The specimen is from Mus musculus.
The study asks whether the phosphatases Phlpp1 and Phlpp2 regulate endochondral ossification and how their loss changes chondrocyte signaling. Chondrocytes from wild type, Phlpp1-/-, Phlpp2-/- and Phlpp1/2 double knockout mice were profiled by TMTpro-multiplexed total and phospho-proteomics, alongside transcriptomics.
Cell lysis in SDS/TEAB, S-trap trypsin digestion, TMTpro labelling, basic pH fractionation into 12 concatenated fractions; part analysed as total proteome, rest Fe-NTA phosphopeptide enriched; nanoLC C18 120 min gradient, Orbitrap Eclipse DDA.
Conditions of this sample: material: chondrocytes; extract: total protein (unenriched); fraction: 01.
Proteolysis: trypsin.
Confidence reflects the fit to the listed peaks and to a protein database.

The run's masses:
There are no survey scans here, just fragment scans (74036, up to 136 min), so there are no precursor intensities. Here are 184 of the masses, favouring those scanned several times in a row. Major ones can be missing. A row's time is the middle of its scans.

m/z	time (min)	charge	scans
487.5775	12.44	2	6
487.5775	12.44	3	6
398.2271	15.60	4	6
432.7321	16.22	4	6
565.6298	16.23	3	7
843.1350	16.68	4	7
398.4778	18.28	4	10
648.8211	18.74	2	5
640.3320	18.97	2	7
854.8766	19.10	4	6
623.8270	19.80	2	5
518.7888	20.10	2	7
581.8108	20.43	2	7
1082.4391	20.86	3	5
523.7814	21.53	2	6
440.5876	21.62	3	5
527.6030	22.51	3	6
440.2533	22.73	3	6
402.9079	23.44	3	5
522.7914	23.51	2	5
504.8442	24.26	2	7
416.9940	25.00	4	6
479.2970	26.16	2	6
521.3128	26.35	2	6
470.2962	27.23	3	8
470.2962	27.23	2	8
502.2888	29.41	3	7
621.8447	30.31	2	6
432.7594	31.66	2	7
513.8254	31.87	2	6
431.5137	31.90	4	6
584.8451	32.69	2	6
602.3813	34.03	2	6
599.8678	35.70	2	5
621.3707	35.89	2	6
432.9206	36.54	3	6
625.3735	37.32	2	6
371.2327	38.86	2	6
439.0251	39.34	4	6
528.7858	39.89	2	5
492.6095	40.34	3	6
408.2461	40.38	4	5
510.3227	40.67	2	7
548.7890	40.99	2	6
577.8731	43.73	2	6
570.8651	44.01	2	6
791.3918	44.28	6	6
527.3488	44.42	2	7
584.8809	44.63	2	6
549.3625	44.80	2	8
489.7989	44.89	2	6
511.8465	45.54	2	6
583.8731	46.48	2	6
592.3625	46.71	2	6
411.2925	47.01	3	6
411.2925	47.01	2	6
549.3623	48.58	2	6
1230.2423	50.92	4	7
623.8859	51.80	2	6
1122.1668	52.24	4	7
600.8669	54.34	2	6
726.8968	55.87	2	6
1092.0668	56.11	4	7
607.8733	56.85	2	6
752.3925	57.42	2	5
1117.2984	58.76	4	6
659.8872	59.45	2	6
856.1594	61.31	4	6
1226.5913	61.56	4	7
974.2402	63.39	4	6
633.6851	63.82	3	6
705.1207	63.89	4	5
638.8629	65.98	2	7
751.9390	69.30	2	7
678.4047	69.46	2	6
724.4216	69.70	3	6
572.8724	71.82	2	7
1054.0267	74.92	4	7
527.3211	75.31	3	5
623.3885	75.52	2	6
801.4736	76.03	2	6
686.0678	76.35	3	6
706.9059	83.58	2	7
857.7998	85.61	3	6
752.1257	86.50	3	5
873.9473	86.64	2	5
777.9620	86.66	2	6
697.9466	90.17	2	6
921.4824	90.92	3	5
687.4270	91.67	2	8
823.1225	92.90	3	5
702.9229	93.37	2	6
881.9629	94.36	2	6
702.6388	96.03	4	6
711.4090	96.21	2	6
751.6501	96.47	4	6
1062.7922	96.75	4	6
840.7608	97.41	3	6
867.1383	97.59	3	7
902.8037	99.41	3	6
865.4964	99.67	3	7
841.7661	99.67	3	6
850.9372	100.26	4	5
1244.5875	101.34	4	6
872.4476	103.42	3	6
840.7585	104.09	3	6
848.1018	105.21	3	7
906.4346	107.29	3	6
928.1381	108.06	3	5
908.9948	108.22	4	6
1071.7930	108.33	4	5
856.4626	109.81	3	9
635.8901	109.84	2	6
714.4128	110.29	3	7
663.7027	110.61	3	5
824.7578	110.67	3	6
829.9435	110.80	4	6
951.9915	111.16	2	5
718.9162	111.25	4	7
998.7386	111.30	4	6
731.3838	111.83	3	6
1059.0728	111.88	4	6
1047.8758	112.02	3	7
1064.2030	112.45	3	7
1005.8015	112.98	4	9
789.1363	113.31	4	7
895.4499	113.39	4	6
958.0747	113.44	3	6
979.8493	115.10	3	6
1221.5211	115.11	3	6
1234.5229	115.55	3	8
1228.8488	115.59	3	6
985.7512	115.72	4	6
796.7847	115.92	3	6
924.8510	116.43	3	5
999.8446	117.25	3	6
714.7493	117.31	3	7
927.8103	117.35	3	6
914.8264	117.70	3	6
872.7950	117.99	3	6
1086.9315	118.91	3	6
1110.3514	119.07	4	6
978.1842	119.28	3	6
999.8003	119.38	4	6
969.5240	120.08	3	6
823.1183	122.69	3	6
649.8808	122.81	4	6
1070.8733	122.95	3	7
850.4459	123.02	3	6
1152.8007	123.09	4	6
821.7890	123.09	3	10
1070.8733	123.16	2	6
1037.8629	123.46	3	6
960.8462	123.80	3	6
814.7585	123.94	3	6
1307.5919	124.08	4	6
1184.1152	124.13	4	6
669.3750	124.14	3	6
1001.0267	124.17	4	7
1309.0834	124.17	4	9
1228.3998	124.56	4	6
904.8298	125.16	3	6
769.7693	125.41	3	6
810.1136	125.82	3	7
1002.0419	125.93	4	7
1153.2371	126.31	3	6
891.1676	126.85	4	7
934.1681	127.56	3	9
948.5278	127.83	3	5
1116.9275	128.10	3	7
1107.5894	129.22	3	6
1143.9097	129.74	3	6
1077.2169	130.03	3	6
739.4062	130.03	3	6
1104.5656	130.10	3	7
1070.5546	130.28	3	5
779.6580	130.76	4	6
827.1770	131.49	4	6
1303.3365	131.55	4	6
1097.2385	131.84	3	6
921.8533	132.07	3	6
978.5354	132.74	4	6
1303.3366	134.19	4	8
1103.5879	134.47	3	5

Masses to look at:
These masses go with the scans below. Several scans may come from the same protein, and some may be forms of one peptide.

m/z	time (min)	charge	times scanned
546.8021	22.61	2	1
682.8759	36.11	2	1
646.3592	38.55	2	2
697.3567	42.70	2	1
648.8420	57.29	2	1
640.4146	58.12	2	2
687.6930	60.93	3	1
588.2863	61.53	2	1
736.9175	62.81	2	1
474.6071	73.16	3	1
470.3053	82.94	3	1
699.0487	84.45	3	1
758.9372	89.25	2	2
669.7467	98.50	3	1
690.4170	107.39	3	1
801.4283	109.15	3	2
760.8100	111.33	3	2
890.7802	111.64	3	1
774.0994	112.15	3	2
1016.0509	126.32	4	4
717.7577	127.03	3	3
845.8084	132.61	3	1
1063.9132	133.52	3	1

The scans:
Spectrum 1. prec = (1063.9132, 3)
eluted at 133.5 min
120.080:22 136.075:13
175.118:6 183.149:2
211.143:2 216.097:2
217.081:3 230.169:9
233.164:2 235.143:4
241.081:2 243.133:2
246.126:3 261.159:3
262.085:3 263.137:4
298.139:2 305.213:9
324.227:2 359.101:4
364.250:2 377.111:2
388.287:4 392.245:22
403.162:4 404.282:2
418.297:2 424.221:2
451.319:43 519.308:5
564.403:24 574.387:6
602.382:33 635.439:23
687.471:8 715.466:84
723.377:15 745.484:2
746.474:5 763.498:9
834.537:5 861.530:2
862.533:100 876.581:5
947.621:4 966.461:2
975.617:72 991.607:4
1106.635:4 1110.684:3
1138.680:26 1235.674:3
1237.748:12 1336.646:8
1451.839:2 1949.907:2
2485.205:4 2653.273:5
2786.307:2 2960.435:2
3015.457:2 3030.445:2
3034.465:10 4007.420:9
Suggested sequence: [TMTpro]-SPLIFLYVVDTC[Carbamidomethyl]LEEDDLQALK[TMTpro] (almost certain, 99%)
Source protein: Protein transport protein Sec23B (Sec23b, Q9D662)
Fragment assignments:
120.080	imm. F
136.075	imm. Y
183.149	PL-CO internal
211.143	PL internal
217.081	DT internal
233.164	IF-CO internal
235.143	YV-CO internal
243.133	LE internal
261.159	IF internal
262.085	TC[Carbamidomethyl] internal
263.137	YV internal
305.213	intact tag
324.227	PLI internal
359.101	DTC[Carbamidomethyl]-H2O internal
364.250	a1
377.111	DTC[Carbamidomethyl] internal
392.245	b1
403.162	C[Carbamidomethyl]LE internal
424.221	FLY internal
451.319	y1
564.403	y2
574.387	a3
602.382	b3
635.439	y3
687.471	a4
715.466	b4
745.484	y4-H2O
746.474	y4-NH3
763.498	y4
834.537	a5
862.533	b5
876.581	y5
947.621	a6
975.617	b6
991.607	y6
1106.635	y7
1110.684	a7
1138.680	b7
1235.674	y8
1237.748	b8
1451.839	b10

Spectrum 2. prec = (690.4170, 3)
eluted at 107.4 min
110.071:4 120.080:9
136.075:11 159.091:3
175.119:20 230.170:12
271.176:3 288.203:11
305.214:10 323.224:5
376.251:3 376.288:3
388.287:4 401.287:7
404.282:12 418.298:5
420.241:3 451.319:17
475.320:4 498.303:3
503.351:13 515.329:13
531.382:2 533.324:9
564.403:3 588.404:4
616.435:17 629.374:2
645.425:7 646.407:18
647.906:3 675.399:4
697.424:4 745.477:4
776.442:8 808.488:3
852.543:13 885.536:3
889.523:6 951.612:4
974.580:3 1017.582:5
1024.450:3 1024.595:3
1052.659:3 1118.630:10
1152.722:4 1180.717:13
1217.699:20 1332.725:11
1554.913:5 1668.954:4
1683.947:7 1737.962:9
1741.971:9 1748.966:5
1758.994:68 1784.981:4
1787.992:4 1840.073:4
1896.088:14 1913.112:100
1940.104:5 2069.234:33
Suggested sequence: [TMTpro]-K[TMTpro]DVTQIFNNILR (almost certain, 99%)
Source protein: Calcium-binding protein 39-like (Cab39l, Q9DB16)
Fragment assignments:
120.080	imm. F
175.119	y1
271.176	y2-NH3
288.203	y2
305.214	intact tag
401.287	y3
498.303	y4-NH3
515.329	y4
629.374	y5
776.442	y6
852.543	b2
889.523	y7
951.612	b3
1017.582	y8
1052.659	b4
1118.630	y9
1152.722	a5
1180.717	b5
1217.699	y10
1332.725	y11
1554.913	b8
1668.954	b9
2069.234	precursor

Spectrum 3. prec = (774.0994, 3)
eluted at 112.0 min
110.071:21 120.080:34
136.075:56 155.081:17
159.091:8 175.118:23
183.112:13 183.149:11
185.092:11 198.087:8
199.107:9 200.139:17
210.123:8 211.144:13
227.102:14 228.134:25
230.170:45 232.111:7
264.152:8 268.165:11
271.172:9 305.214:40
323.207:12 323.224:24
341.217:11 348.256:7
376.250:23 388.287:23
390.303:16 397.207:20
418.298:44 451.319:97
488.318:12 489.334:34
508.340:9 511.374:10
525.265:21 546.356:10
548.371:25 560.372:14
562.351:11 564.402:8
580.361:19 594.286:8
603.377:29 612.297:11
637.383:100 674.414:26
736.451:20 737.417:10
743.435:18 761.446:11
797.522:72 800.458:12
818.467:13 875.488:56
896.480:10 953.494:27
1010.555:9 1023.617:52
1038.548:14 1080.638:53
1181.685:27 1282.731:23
Suggested sequence: [TMTpro]-ALGGASGGYTTGPEPLVSLLR (almost certain, 99%)
Source protein: 2-amino-3-ketobutyrate coenzyme A ligase, mitochondrial (Gcat, O88986)
Fragment assignments:
136.075	imm. Y
175.118	y1
228.134	LGG internal
271.172	y2-NH3
305.214	intact tag
348.256	a1
376.250	b1
488.318	y4
489.334	b2
546.356	b3
603.377	b4
674.414	b5
743.435	b6-H2O
761.446	b6
797.522	y7
800.458	b7-H2O
818.467	b7
875.488	b8
1010.555	a9
1023.617	y9
1038.548	b9
1080.638	y10
1181.685	y11
1282.731	y12

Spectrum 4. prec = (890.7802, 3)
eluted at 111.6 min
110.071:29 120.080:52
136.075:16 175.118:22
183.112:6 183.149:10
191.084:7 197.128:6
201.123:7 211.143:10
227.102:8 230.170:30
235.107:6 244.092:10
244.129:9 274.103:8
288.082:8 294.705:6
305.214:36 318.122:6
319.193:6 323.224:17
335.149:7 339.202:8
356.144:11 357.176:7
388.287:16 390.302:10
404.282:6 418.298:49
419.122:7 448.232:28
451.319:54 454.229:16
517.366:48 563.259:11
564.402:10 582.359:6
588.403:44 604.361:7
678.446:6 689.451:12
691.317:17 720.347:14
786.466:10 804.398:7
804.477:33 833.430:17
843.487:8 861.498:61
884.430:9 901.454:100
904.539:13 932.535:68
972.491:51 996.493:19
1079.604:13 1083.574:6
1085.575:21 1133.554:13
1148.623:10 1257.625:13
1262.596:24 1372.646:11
Suggested sequence: [TMTpro]-LVATDGAFSMDGDIAPLQDIC[Carbamidomethyl]R with an M+1 precursor (almost certain, 99%)
Source protein: 2-amino-3-ketobutyrate coenzyme A ligase, mitochondrial (Gcat, O88986)
Fragment assignments:
120.080	imm. F
175.118	y1
183.149	PL-CO internal
211.143	PL internal
235.107	FS internal
244.092	QD internal
274.103	TDG internal
288.082	DGD internal
305.214	intact tag
318.122	y2-NH3
335.149	y2
339.202	PLQ internal
357.176	LQD internal
390.302	a1
418.298	b1
419.122	MDGD internal
448.232	y3
454.229	PLQD internal
517.366	b2
563.259	y4
588.403	b3
689.451	b4
691.317	y5
786.466	b5-H2O
804.398	y6
804.477	b5
843.487	b6-H2O
861.498	b6
901.454	y7
904.539	a7
932.535	b7
972.491	y8
1079.604	b8
1085.575	y9
1148.623	b9-H2O
1257.625	y11
1372.646	y12

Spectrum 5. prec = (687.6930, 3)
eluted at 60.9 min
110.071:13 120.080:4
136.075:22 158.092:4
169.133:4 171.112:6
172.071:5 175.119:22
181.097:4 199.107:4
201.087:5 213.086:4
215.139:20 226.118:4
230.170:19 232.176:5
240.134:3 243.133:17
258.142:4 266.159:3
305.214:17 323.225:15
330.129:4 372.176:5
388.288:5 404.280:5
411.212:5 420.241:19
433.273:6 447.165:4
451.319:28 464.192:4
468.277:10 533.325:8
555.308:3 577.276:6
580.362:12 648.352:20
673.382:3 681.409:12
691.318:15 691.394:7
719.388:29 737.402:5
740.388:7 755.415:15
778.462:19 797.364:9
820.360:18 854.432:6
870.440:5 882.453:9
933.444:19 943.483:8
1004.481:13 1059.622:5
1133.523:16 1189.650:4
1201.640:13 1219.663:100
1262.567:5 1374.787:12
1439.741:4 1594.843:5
Suggested sequence: [TMTpro]-DIN[Deamidated]AYNGETPTEK[TMTpro] (almost certain, 99%)
Source protein: Peroxiredoxin-6 (Prdx6, O08709)
Fragment assignments:
136.075	imm. Y
305.214	intact tag
420.241	b1
451.319	y1
533.325	b2
580.362	y2
648.352	b3
681.409	y3
691.394	a4
719.388	b4
778.462	y4
882.453	b5

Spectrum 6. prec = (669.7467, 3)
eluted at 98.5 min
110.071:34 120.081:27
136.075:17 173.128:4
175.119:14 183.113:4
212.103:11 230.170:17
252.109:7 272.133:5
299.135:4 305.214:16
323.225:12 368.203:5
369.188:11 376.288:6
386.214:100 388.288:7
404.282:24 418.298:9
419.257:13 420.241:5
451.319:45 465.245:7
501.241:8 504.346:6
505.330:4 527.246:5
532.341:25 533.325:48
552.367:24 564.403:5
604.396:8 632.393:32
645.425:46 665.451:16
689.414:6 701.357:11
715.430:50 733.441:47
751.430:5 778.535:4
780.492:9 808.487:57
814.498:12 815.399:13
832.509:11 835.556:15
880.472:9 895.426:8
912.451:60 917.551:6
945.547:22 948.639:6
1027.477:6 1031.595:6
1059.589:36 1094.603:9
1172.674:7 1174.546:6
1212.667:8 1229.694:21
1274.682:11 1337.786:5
Suggested sequence: [TMTpro]-NILYHNLGLLTK[TMTpro] (almost certain, 99%)
Source protein: Cell surface hyaluronidase (Cemip2, Q5FWI3)
Fragment assignments:
110.071	imm. H
136.075	imm. Y
305.214	intact tag
419.257	b1
451.319	y1
504.346	a2
532.341	b2
552.367	y2
645.425	b3
665.451	y3
778.535	y4
780.492	a4
808.487	b4
835.556	y5
917.551	a5
945.547	b5
948.639	y6
1031.595	a6
1059.589	b6
1172.674	b7
1212.667	b8-NH3
1229.694	b8

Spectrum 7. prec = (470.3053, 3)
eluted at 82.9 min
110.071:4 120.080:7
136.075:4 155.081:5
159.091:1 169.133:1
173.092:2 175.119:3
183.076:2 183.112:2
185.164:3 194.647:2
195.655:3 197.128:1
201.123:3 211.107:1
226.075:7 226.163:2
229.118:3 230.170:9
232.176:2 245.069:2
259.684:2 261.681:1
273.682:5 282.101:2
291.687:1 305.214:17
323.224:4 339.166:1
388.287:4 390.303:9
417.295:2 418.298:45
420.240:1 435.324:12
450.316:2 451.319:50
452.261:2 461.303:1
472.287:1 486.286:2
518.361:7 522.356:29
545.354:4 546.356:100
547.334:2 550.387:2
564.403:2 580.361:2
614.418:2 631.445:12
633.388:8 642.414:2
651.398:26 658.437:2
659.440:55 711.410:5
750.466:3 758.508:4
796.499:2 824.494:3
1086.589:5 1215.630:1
Suggested sequence: [TMTpro]-LQLVEAK[TMTpro] (almost certain, 99%)
Source protein: Isoform 3 of Rab GTPase-activating protein 1-like (Rabgap1l, A6H6A9-3)
Fragment assignments:
201.123	VE-CO internal
211.107	VE-H2O internal
226.163	y1^2
229.118	VE internal
261.681	y2^2
305.214	intact tag
390.303	a1
418.298	b1
451.319	y1
518.361	a2
522.356	y2
546.356	b2
631.445	a3
633.388	y3-H2O
642.414	b3-NH3
651.398	y3
659.440	b3
750.466	y4
758.508	b4

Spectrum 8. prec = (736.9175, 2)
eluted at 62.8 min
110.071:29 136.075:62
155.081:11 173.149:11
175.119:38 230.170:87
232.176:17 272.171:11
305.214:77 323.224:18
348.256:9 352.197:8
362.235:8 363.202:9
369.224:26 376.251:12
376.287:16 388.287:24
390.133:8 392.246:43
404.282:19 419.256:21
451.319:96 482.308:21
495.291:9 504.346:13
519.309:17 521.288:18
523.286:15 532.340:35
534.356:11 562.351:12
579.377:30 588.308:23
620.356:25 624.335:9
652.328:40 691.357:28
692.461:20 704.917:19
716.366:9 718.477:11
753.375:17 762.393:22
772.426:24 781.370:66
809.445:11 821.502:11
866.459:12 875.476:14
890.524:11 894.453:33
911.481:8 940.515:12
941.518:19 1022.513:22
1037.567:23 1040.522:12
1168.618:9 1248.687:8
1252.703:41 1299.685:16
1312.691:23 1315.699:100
Suggested sequence: [TMTpro]-SMEELQK[TMTpro] (almost certain, 99%)
Source protein: Cell surface hyaluronidase (Cemip2, Q5FWI3)
Fragment assignments:
305.214	intact tag
390.133	MEE internal
392.246	b1
451.319	y1
495.291	a2
523.286	b2
562.351	y2-NH3
579.377	y2
624.335	a3
652.328	b3
692.461	y3
753.375	a4
781.370	b4
821.502	y4
866.459	a5
894.453	b5
1022.513	b6

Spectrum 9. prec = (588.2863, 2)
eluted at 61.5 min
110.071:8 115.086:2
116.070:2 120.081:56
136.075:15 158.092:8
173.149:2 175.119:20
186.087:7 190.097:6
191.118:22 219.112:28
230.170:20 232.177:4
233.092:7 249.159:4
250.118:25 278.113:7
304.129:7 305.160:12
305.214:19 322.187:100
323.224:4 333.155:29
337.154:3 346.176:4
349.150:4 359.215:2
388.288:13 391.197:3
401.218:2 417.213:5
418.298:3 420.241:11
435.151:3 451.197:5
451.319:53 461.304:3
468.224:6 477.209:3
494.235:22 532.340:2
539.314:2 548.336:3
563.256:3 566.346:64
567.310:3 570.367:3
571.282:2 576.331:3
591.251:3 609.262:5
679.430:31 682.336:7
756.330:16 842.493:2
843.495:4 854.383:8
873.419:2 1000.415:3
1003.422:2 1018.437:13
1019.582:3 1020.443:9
Suggested sequence: [TMTpro]-DFN[Deamidated]GDFR (almost certain, 98%)
Source protein: Protein transport protein Sec23B (Sec23b, Q9D662)
Fragment assignments:
120.081	imm. F
158.092	y1-NH3
175.119	y1
305.160	y2-NH3
305.214	intact tag
322.187	y2
420.241	b1
435.151	FN[Deamidated]GD internal
477.209	y4-NH3
494.235	y4
539.314	a2
567.310	b2
591.251	y5-H2O
609.262	y5
682.336	b3
756.330	y6
854.383	b5

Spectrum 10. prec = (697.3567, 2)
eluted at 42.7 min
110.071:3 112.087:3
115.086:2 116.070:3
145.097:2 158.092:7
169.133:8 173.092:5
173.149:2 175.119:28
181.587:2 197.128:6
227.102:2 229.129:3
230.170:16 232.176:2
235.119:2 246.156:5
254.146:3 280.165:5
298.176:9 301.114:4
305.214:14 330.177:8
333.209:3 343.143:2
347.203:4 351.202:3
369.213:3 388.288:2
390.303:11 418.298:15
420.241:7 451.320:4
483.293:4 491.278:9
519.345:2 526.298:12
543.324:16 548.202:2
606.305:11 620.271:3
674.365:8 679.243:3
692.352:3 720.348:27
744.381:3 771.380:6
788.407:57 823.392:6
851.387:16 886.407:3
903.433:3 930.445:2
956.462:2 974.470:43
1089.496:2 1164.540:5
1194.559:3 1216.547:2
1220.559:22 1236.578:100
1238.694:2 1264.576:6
Suggested sequence: [TMTpro]-DAN[Deamidated]NMPVTAR (almost certain, 99%)
Source protein: a variant or close relative of Peroxiredoxin-6 (Prdx6, O08709)
Fragment assignments:
112.087	imm. R-NH3
145.097	TA-CO internal
158.092	y1-NH3
169.133	PV-CO internal
173.092	TA internal
175.119	y1
197.128	PV internal
229.129	y2-NH3
246.156	y2
280.165	PVT-H2O internal
298.176	PVT internal
301.114	AN[Deamidated]N internal
305.214	intact tag
330.177	y3-NH3
343.143	NMP internal
347.203	y3
369.213	PVTA internal
420.241	b1
491.278	b2
526.298	y5-NH3
543.324	y5
606.305	b3
674.365	y6
692.352	a4
720.348	b4
771.380	y7-NH3
788.407	y7
823.392	a5
851.387	b5
886.407	y8-NH3
903.433	y8
956.462	y9-H2O
974.470	y9

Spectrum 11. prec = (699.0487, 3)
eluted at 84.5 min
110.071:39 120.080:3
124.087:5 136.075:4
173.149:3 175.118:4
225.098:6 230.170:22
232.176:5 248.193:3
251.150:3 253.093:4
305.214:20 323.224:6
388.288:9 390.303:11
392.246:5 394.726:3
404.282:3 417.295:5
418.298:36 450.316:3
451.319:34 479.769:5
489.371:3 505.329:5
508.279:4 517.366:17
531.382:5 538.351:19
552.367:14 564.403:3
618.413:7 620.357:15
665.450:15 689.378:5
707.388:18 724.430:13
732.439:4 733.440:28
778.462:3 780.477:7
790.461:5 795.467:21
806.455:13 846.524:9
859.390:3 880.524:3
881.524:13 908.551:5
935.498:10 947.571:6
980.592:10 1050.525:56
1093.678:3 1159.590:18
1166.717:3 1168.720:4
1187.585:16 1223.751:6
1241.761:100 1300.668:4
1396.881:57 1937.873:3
Suggested sequence: [TMTpro]-SIDSVEDHLAWSK[TMTpro] (almost certain, 99%)
Source protein: Peroxiredoxin-6 (Prdx6, O08709)
Fragment assignments:
110.071	imm. H
305.214	intact tag
392.246	b1
451.319	y1
505.329	b2
538.351	y2
620.357	b3
689.378	b4-H2O
707.388	b4
724.430	y3
778.462	a5
795.467	y4
806.455	b5
908.551	y5
935.498	b6
1050.525	b7
1159.590	a8
1187.585	b8
1300.668	b9

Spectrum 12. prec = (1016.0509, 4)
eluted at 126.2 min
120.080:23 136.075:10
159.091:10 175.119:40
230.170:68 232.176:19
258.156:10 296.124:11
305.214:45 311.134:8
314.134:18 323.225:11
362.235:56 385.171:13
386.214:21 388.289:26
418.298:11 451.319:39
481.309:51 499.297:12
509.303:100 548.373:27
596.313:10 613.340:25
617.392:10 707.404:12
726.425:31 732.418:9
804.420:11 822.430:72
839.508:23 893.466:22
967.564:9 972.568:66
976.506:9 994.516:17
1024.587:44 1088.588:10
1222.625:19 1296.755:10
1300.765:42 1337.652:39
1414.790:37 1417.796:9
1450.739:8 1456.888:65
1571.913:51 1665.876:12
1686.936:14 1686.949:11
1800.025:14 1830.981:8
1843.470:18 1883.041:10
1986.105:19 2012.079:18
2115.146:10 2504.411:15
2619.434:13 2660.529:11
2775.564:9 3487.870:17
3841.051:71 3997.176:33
Suggested sequence: [TMTpro]-GFPTDATLDDIK[TMTpro]EWLDDK[TMTpro]GQILNIQM[Oxidation]R (almost certain, 99%)
Source protein: Lupus La protein homolog (Ssb, P32067)
Fragment assignments:
120.080	imm. F
159.091	imm. W
175.119	y1
258.156	y2-CH4SO
296.124	PTD-H2O internal
305.214	intact tag
314.134	PTD internal
362.235	b1
385.171	PTDA internal
386.214	y3-CH4SO
481.309	a2
499.297	y4-CH4SO
509.303	b2
613.340	y5-CH4SO
707.404	b4
726.425	y6-CH4SO
804.420	b5-H2O
822.430	b5
839.508	y7-CH4SO
893.466	b6
967.564	y8-CH4SO
976.506	b7-H2O
994.516	b7
1024.587	y9-CH4SO
1088.588	y9
1222.625	b9
1337.652	b10
1450.739	b11
1456.888	y10-CH4SO
1571.913	y11-CH4SO
1686.936	y12-CH4SO
1800.025	y13-CH4SO
1883.041	b12
1986.105	y14-CH4SO
2012.079	b13
2115.146	y15-CH4SO
2660.529	y17-CH4SO
2775.564	y18-CH4SO

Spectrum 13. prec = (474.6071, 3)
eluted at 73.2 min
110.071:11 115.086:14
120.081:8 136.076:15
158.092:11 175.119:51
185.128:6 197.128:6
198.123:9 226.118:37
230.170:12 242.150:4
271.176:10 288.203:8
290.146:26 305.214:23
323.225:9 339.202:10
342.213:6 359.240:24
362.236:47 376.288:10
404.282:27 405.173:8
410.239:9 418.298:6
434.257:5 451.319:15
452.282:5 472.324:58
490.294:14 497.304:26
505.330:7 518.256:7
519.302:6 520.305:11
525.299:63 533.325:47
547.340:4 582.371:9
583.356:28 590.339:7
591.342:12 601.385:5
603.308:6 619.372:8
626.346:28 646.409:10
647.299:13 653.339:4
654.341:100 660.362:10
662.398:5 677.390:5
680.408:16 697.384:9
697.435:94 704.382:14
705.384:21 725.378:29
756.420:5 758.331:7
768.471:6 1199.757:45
Suggested sequence: [TMTpro]-GYEAPQIALR (almost certain, 99%)
Source protein: Calcium-binding protein 39-like (Cab39l, Q9DB16)
Fragment assignments:
136.076	imm. Y
158.092	y1-NH3
175.119	y1
185.128	IA internal
198.123	PQ-CO internal
226.118	PQ internal
242.150	QI internal
271.176	y2-NH3
288.203	y2
305.214	intact tag
339.202	PQI internal
342.213	y3-NH3
359.240	y3
362.236	b1
410.239	APQI internal
472.324	y4
497.304	a2
525.299	b2
583.356	y5-NH3
626.346	a3
654.341	b3
680.408	y6-NH3
697.384	a4
697.435	y6
725.378	b4
768.471	y7

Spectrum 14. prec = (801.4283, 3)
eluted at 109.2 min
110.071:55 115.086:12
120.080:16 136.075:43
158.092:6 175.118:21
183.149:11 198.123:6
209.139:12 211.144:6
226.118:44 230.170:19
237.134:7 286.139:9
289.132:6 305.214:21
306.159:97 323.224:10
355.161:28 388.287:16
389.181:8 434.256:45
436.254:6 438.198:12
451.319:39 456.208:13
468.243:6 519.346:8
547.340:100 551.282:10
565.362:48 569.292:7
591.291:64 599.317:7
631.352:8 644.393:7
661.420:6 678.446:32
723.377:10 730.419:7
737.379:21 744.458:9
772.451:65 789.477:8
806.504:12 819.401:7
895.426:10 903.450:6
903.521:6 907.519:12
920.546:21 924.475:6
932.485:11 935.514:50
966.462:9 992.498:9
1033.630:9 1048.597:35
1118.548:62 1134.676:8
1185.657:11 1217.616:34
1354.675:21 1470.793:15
Suggested sequence: [TMTpro]-EIPQYLHVGEIIDGIDMR (almost certain, 99%)
Source protein: Cell surface hyaluronidase (Cemip2, Q5FWI3)
Fragment assignments:
110.071	imm. H
136.075	imm. Y
158.092	y1-NH3
175.118	y1
183.149	IP-CO internal
198.123	PQ-CO internal
209.139	HV-CO internal
211.144	IP internal
226.118	PQ internal
237.134	HV internal
286.139	VGE internal
289.132	y2-NH3
305.214	intact tag
306.159	y2
389.181	PQY internal
434.256	b1
519.346	a2
547.340	b2
591.291	y5
644.393	b3
744.458	a4
772.451	b4
819.401	y7
907.519	a5
932.485	y8
935.514	b5
1048.597	b6
1118.548	y10
1185.657	b7
1217.616	y11
1354.675	y12
1470.793	b10

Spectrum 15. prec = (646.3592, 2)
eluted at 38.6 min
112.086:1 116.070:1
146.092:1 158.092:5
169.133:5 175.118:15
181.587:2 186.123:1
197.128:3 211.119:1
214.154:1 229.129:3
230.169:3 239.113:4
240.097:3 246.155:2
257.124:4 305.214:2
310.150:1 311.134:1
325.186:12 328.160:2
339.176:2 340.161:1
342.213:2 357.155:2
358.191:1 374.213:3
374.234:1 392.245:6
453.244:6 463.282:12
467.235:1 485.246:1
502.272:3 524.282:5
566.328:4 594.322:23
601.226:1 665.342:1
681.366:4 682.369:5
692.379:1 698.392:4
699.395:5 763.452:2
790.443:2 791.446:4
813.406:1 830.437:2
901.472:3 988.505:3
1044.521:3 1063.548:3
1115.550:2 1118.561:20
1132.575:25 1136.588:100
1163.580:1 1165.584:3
Suggested sequence: [TMTpro]-SAMPVQQAR (almost certain, 99%)
Source protein: Protein transport protein Sec23B (Sec23b, Q9D662)
Fragment assignments:
112.086	imm. R-NH3
158.092	y1-NH3
175.118	y1
229.129	y2-NH3
246.155	y2
305.214	intact tag
325.186	PVQ internal
328.160	QQA internal
374.213	y3
392.245	b1
453.244	PVQQ internal
463.282	b2
485.246	y4-NH3
502.272	y4
524.282	PVQQA internal
566.328	a3
594.322	b3
681.366	y6-NH3
698.392	y6
790.443	b5
901.472	b6-NH3

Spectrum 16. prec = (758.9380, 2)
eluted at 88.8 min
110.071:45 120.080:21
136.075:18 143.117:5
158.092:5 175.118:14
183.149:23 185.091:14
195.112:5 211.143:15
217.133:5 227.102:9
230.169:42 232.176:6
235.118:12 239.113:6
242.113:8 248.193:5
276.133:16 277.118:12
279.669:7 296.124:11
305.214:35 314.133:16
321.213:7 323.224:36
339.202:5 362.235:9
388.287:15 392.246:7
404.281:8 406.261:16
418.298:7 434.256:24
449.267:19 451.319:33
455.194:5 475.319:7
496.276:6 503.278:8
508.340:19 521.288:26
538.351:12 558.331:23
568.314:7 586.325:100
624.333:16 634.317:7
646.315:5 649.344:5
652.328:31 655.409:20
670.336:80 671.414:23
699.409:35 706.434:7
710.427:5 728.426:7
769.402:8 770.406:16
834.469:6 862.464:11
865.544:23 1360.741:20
Suggested sequence: [TMTpro]-ESMPIFGK[TMTpro] (almost certain, 99%)
Source protein: Cell surface hyaluronidase (Cemip2, Q5FWI3)
Fragment assignments:
120.080	imm. F
305.214	intact tag
406.261	a1
434.256	b1
451.319	y1
503.278	b2-H2O
508.340	y2
521.288	b2
624.333	a3
634.317	b3-H2O
652.328	b3
655.409	y3
834.469	a5
862.464	b5
865.544	y5

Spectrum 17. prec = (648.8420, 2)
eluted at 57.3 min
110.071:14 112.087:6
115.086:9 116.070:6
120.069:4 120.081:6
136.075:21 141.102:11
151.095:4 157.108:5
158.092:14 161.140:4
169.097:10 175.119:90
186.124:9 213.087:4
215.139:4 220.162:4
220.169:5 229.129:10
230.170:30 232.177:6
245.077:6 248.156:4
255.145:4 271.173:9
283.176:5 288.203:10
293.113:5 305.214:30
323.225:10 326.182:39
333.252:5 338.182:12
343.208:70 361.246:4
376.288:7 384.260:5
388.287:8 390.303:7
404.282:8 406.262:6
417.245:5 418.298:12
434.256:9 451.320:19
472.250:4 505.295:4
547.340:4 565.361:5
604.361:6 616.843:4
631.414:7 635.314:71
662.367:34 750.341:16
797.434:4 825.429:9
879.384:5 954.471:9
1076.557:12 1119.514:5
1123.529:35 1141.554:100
Suggested sequence: [TMTpro]-IEDYEPAR (almost certain, 99%)
Source protein: Cell surface hyaluronidase (Cemip2, Q5FWI3)
Fragment assignments:
112.087	imm. R-NH3
136.075	imm. Y
141.102	PA-CO internal
157.108	y1-H2O
158.092	y1-NH3
169.097	PA internal
175.119	y1
229.129	y2-NH3
245.077	ED internal
293.113	YE internal
305.214	intact tag
326.182	y3-NH3
343.208	y3
390.303	a1
418.298	b1
472.250	y4
547.340	b2
635.314	y5
662.367	b3
750.341	y6
797.434	a4
825.429	b4
879.384	y7
954.471	b5

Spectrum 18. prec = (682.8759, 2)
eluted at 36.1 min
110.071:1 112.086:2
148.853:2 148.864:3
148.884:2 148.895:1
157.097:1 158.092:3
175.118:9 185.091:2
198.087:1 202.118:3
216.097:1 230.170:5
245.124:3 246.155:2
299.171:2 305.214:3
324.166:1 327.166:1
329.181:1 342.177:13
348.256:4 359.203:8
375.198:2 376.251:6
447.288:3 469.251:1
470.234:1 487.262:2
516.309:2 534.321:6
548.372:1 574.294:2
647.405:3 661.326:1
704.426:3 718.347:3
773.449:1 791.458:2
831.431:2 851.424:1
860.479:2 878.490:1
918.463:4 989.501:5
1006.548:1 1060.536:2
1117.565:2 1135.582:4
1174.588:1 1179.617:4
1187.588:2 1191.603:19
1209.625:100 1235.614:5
Suggested sequence: [TMTpro]-AASLGSSQPSR (almost certain, 99%)
Source protein: Calpastatin (Cast, P51125)
Fragment assignments:
112.086	imm. R-NH3
158.092	y1-NH3
175.118	y1
245.124	y2-NH3
305.214	intact tag
329.181	ASLG internal
342.177	y3-NH3
348.256	a1
359.203	y3
376.251	b1
447.288	b2
469.251	y4-H2O
470.234	y4-NH3
487.262	y4
516.309	b3-H2O
534.321	b3
574.294	y5
647.405	b4
661.326	y6
704.426	b5
718.347	y7
773.449	b6-H2O
791.458	b6
831.431	y8
860.479	b7-H2O
878.490	b7
918.463	y9
989.501	y10
1006.548	b8

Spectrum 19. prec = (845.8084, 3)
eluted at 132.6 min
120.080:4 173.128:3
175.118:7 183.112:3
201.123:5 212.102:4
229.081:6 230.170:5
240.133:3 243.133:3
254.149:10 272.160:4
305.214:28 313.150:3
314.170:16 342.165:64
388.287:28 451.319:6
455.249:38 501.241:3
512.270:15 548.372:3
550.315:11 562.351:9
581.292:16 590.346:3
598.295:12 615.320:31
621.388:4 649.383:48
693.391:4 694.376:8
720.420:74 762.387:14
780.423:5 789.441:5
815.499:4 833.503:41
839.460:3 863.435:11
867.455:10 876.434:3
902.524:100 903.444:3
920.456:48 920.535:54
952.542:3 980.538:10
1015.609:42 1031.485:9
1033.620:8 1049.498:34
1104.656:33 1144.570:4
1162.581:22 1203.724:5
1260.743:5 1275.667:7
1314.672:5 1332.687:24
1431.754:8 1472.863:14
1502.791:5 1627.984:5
Suggested sequence: [TMTpro]-STGVALSIAVGLLEGTFPNTGAR (almost certain, 99%)
Source protein: Protein transport protein Sec23B (Sec23b, Q9D662)
Fragment assignments:
120.080	imm. F
173.128	LS-CO internal
175.118	y1
183.112	LS-H2O internal
201.123	LS internal
212.102	PN internal
243.133	LE internal
254.149	ALS-H2O internal
272.160	ALS internal
305.214	intact tag
313.150	PNT internal
501.241	y5-NH3
550.315	b3
598.295	y6-NH3
615.320	y6
621.388	a4
649.383	b4
720.420	b5
762.387	y7
815.499	b6-H2O
833.503	b6
863.435	y8
902.524	b7-H2O
920.456	y9
920.535	b7
1015.609	b8-H2O
1031.485	y10-H2O
1033.620	b8
1049.498	y10
1104.656	b9
1144.570	y11-H2O
1162.581	y11
1203.724	b10
1260.743	b11
1275.667	y12
1314.672	y13-H2O
1332.687	y13
1431.754	y14
1502.791	y15

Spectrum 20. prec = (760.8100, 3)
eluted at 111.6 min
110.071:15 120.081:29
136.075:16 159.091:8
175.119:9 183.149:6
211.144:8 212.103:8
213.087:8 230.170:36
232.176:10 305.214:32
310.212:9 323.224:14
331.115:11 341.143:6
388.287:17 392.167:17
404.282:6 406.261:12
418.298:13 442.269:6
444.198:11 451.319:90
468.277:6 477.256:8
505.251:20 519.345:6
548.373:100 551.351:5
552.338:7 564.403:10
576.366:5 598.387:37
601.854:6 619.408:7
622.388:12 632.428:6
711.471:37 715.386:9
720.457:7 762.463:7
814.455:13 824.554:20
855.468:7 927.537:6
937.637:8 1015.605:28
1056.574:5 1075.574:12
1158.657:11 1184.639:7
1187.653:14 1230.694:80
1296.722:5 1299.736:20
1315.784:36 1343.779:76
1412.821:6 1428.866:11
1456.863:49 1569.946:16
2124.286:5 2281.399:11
Suggested sequence: [TMTpro]-YK[TMTpro]DTNLLILFK[TMTpro] (almost certain, 99%)
Source protein: Lupus La protein homolog (Ssb, P32067)
Fragment assignments:
120.081	imm. F
136.075	imm. Y
305.214	intact tag
451.319	y1
468.277	b1
598.387	y2
711.471	y3
824.554	y4
937.637	y5
1015.605	b3
1230.694	b5
1315.784	a6
1343.779	b6
1428.866	a7
1456.863	b7
1569.946	b8

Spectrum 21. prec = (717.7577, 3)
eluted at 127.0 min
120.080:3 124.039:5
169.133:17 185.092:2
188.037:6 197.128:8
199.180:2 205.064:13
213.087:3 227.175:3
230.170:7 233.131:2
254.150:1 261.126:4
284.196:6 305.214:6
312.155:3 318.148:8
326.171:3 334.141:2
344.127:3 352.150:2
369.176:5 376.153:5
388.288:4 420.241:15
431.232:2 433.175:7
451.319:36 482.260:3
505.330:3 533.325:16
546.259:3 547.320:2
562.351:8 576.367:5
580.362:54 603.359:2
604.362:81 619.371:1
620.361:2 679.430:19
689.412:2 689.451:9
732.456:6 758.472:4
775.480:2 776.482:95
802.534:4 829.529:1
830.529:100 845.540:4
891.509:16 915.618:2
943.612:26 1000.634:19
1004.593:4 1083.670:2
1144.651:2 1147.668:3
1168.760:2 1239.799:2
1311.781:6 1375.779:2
Suggested sequence: [TMTpro]-DLAILLGM[Oxidation]LDPVEK[TMTpro] (almost certain, 99%)
Source protein: Peroxiredoxin-6 (Prdx6, O08709)
Fragment assignments:
169.133	PV-CO internal
185.092	DP-CO internal
197.128	PV internal
199.180	IL-CO internal
205.064	GM[Oxidation] internal
213.087	DP internal
227.175	IL internal
233.131	M[Oxidation]L-CO internal
261.126	M[Oxidation]L internal
284.196	LLG internal
305.214	intact tag
312.155	DPV internal
318.148	LGM[Oxidation] internal
326.171	LDP internal
376.153	M[Oxidation]LD internal
420.241	b1
431.232	LLGM[Oxidation] internal
433.175	GM[Oxidation]LD internal
451.319	y1
505.330	a2
533.325	b2
562.351	y2-H2O
576.367	a3
580.362	y2
604.362	b3
679.430	y3
758.472	y4-H2O
776.482	y4
802.534	a5
830.529	b5
891.509	y5
915.618	a6
943.612	b6
1000.634	b7
1004.593	y6
1083.670	b8-CH4SO
1144.651	y8-CH4SO
1147.668	b8
1311.781	b10-CH4SO
1375.779	b10

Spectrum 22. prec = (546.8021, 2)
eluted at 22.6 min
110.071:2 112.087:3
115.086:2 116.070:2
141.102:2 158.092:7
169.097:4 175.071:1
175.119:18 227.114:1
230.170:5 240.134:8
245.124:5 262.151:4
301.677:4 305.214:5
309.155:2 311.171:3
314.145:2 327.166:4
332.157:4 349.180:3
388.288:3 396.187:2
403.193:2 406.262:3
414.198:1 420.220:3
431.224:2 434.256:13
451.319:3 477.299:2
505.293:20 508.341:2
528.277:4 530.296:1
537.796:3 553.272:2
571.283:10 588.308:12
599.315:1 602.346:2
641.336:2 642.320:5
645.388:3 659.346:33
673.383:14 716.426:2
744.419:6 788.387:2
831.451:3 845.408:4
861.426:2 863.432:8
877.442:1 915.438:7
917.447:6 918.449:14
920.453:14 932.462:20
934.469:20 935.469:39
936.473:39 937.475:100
Suggested sequence: [TMTpro]-EAPAASSR (almost certain, 99%)
Source protein: UPF0488 protein C8orf33 homolog (Q3U6N9)
Fragment assignments:
112.087	imm. R-NH3
158.092	y1-NH3
175.119	y1
240.134	APA internal
245.124	y2-NH3
262.151	y2
305.214	intact tag
311.171	APAA internal
327.166	PAAS internal
332.157	y3-NH3
349.180	y3
403.193	y4-NH3
406.262	a1
414.198	PAASS internal
420.220	y4
434.256	b1
477.299	a2
505.293	b2
537.796	precursor-H2O^2
571.283	y6-NH3
588.308	y6
602.346	b3
641.336	y7-H2O
642.320	y7-NH3
645.388	a4
659.346	y7
673.383	b4
716.426	a5
744.419	b5
831.451	b6

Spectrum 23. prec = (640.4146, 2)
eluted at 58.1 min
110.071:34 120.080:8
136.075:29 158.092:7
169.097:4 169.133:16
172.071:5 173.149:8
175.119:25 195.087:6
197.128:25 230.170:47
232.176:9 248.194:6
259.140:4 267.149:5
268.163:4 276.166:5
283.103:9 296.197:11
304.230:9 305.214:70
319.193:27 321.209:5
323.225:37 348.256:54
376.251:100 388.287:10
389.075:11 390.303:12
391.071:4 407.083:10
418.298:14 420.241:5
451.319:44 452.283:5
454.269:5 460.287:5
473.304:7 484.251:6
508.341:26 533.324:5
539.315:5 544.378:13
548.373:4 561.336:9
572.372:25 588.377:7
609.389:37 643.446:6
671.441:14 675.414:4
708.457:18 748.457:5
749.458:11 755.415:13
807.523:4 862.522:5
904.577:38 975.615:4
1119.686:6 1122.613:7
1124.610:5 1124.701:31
Suggested sequence: [TMTpro]-APVVTGK[TMTpro] (almost certain, 99%)
Source protein: Isoform 2 of Recombining binding protein suppressor of hairless (Rbpj, P31266-2)
Fragment assignments:
296.197	PVV internal
305.214	intact tag
348.256	a1
376.251	b1
451.319	y1
473.304	b2
508.341	y2
544.378	a3
572.372	b3
609.389	y3
643.446	a4
671.441	b4
708.457	y4
807.523	y5
904.577	y6

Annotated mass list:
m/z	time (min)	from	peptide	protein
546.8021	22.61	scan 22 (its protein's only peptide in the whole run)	[TMTpro]-EAPAASSR	UPF0488 protein C8orf33 homolog (Q3U6N9) (rests on one peptide)
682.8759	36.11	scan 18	[TMTpro]-AASLGSSQPSR	Cast
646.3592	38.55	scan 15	[TMTpro]-SAMPVQQAR	Sec23b
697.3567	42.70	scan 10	[TMTpro]-DAN[Deamidated]NMPVTAR	a variant or close relative of Prdx6
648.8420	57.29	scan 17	[TMTpro]-IEDYEPAR	Cemip2
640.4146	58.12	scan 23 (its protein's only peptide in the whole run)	[TMTpro]-APVVTGK[TMTpro]	Rbpj (rests on one peptide)
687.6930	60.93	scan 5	[TMTpro]-DIN[Deamidated]AYNGETPTEK[TMTpro]	Prdx6
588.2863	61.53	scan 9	[TMTpro]-DFN[Deamidated]GDFR	Sec23b
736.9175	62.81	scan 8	[TMTpro]-SMEELQK[TMTpro]	Cemip2
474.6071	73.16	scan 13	[TMTpro]-GYEAPQIALR	Cab39l
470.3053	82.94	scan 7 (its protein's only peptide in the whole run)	[TMTpro]-LQLVEAK[TMTpro]	Rabgap1l (rests on one peptide)
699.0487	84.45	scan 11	[TMTpro]-SIDSVEDHLAWSK[TMTpro]	Prdx6
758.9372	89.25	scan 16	[TMTpro]-ESMPIFGK[TMTpro]	Cemip2
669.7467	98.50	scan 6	[TMTpro]-NILYHNLGLLTK[TMTpro]	Cemip2
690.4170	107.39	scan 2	[TMTpro]-K[TMTpro]DVTQIFNNILR	Cab39l
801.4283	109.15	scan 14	[TMTpro]-EIPQYLHVGEIIDGIDMR	Cemip2
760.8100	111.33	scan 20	[TMTpro]-YK[TMTpro]DTNLLILFK[TMTpro]	Ssb
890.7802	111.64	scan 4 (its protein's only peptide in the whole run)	[TMTpro]-LVATDGAFSMDGDIAPLQDIC[Carbamidomethyl]R with an M+1 precursor	Gcat (rests on one peptide)
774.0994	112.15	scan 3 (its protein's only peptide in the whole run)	[TMTpro]-ALGGASGGYTTGPEPLVSLLR	Gcat (rests on one peptide)
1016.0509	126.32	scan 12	[TMTpro]-GFPTDATLDDIK[TMTpro]EWLDDK[TMTpro]GQILNIQM[Oxidation]R	Ssb
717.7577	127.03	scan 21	[TMTpro]-DLAILLGM[Oxidation]LDPVEK[TMTpro]	Prdx6
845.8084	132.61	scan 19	[TMTpro]-STGVALSIAVGLLEGTFPNTGAR	Sec23b
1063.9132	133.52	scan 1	[TMTpro]-SPLIFLYVVDTC[Carbamidomethyl]LEEDDLQALK[TMTpro]	Sec23b

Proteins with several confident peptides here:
- Scans 1, 9, 15 and 19: 4 peptides of Protein transport protein Sec23B (Sec23b, Q9D662). These scans cover residues 127-148, 209-217, 265-287 and 395-401 of its 767 residues.
- Scans 2 and 13: 2 peptides of Calcium-binding protein 39-like (Cab39l, Q9DB16). These scans cover residues 95-106 and 132-141 of its 337 residues.
- Scans 3 and 4: 2 peptides of 2-amino-3-ketobutyrate coenzyme A ligase, mitochondrial (Gcat, O88986). These scans cover residues 195-216 and 263-283 of its 416 residues.
- Scans 5, 10, 11 and 21: 4 peptides of Peroxiredoxin-6 (Prdx6, O08709) or of its close relatives.
- Scans 6, 8, 14, 16 and 17: 5 peptides of Cell surface hyaluronidase (Cemip2, Q5FWI3). These scans cover residues 212-219, 465-482, 615-626 and 1098-1112 of its 1383 residues.
- Scans 12 and 20: 2 peptides of Lupus La protein homolog (Ssb, P32067). These scans cover residues 117-143 and 175-185 of its 415 residues.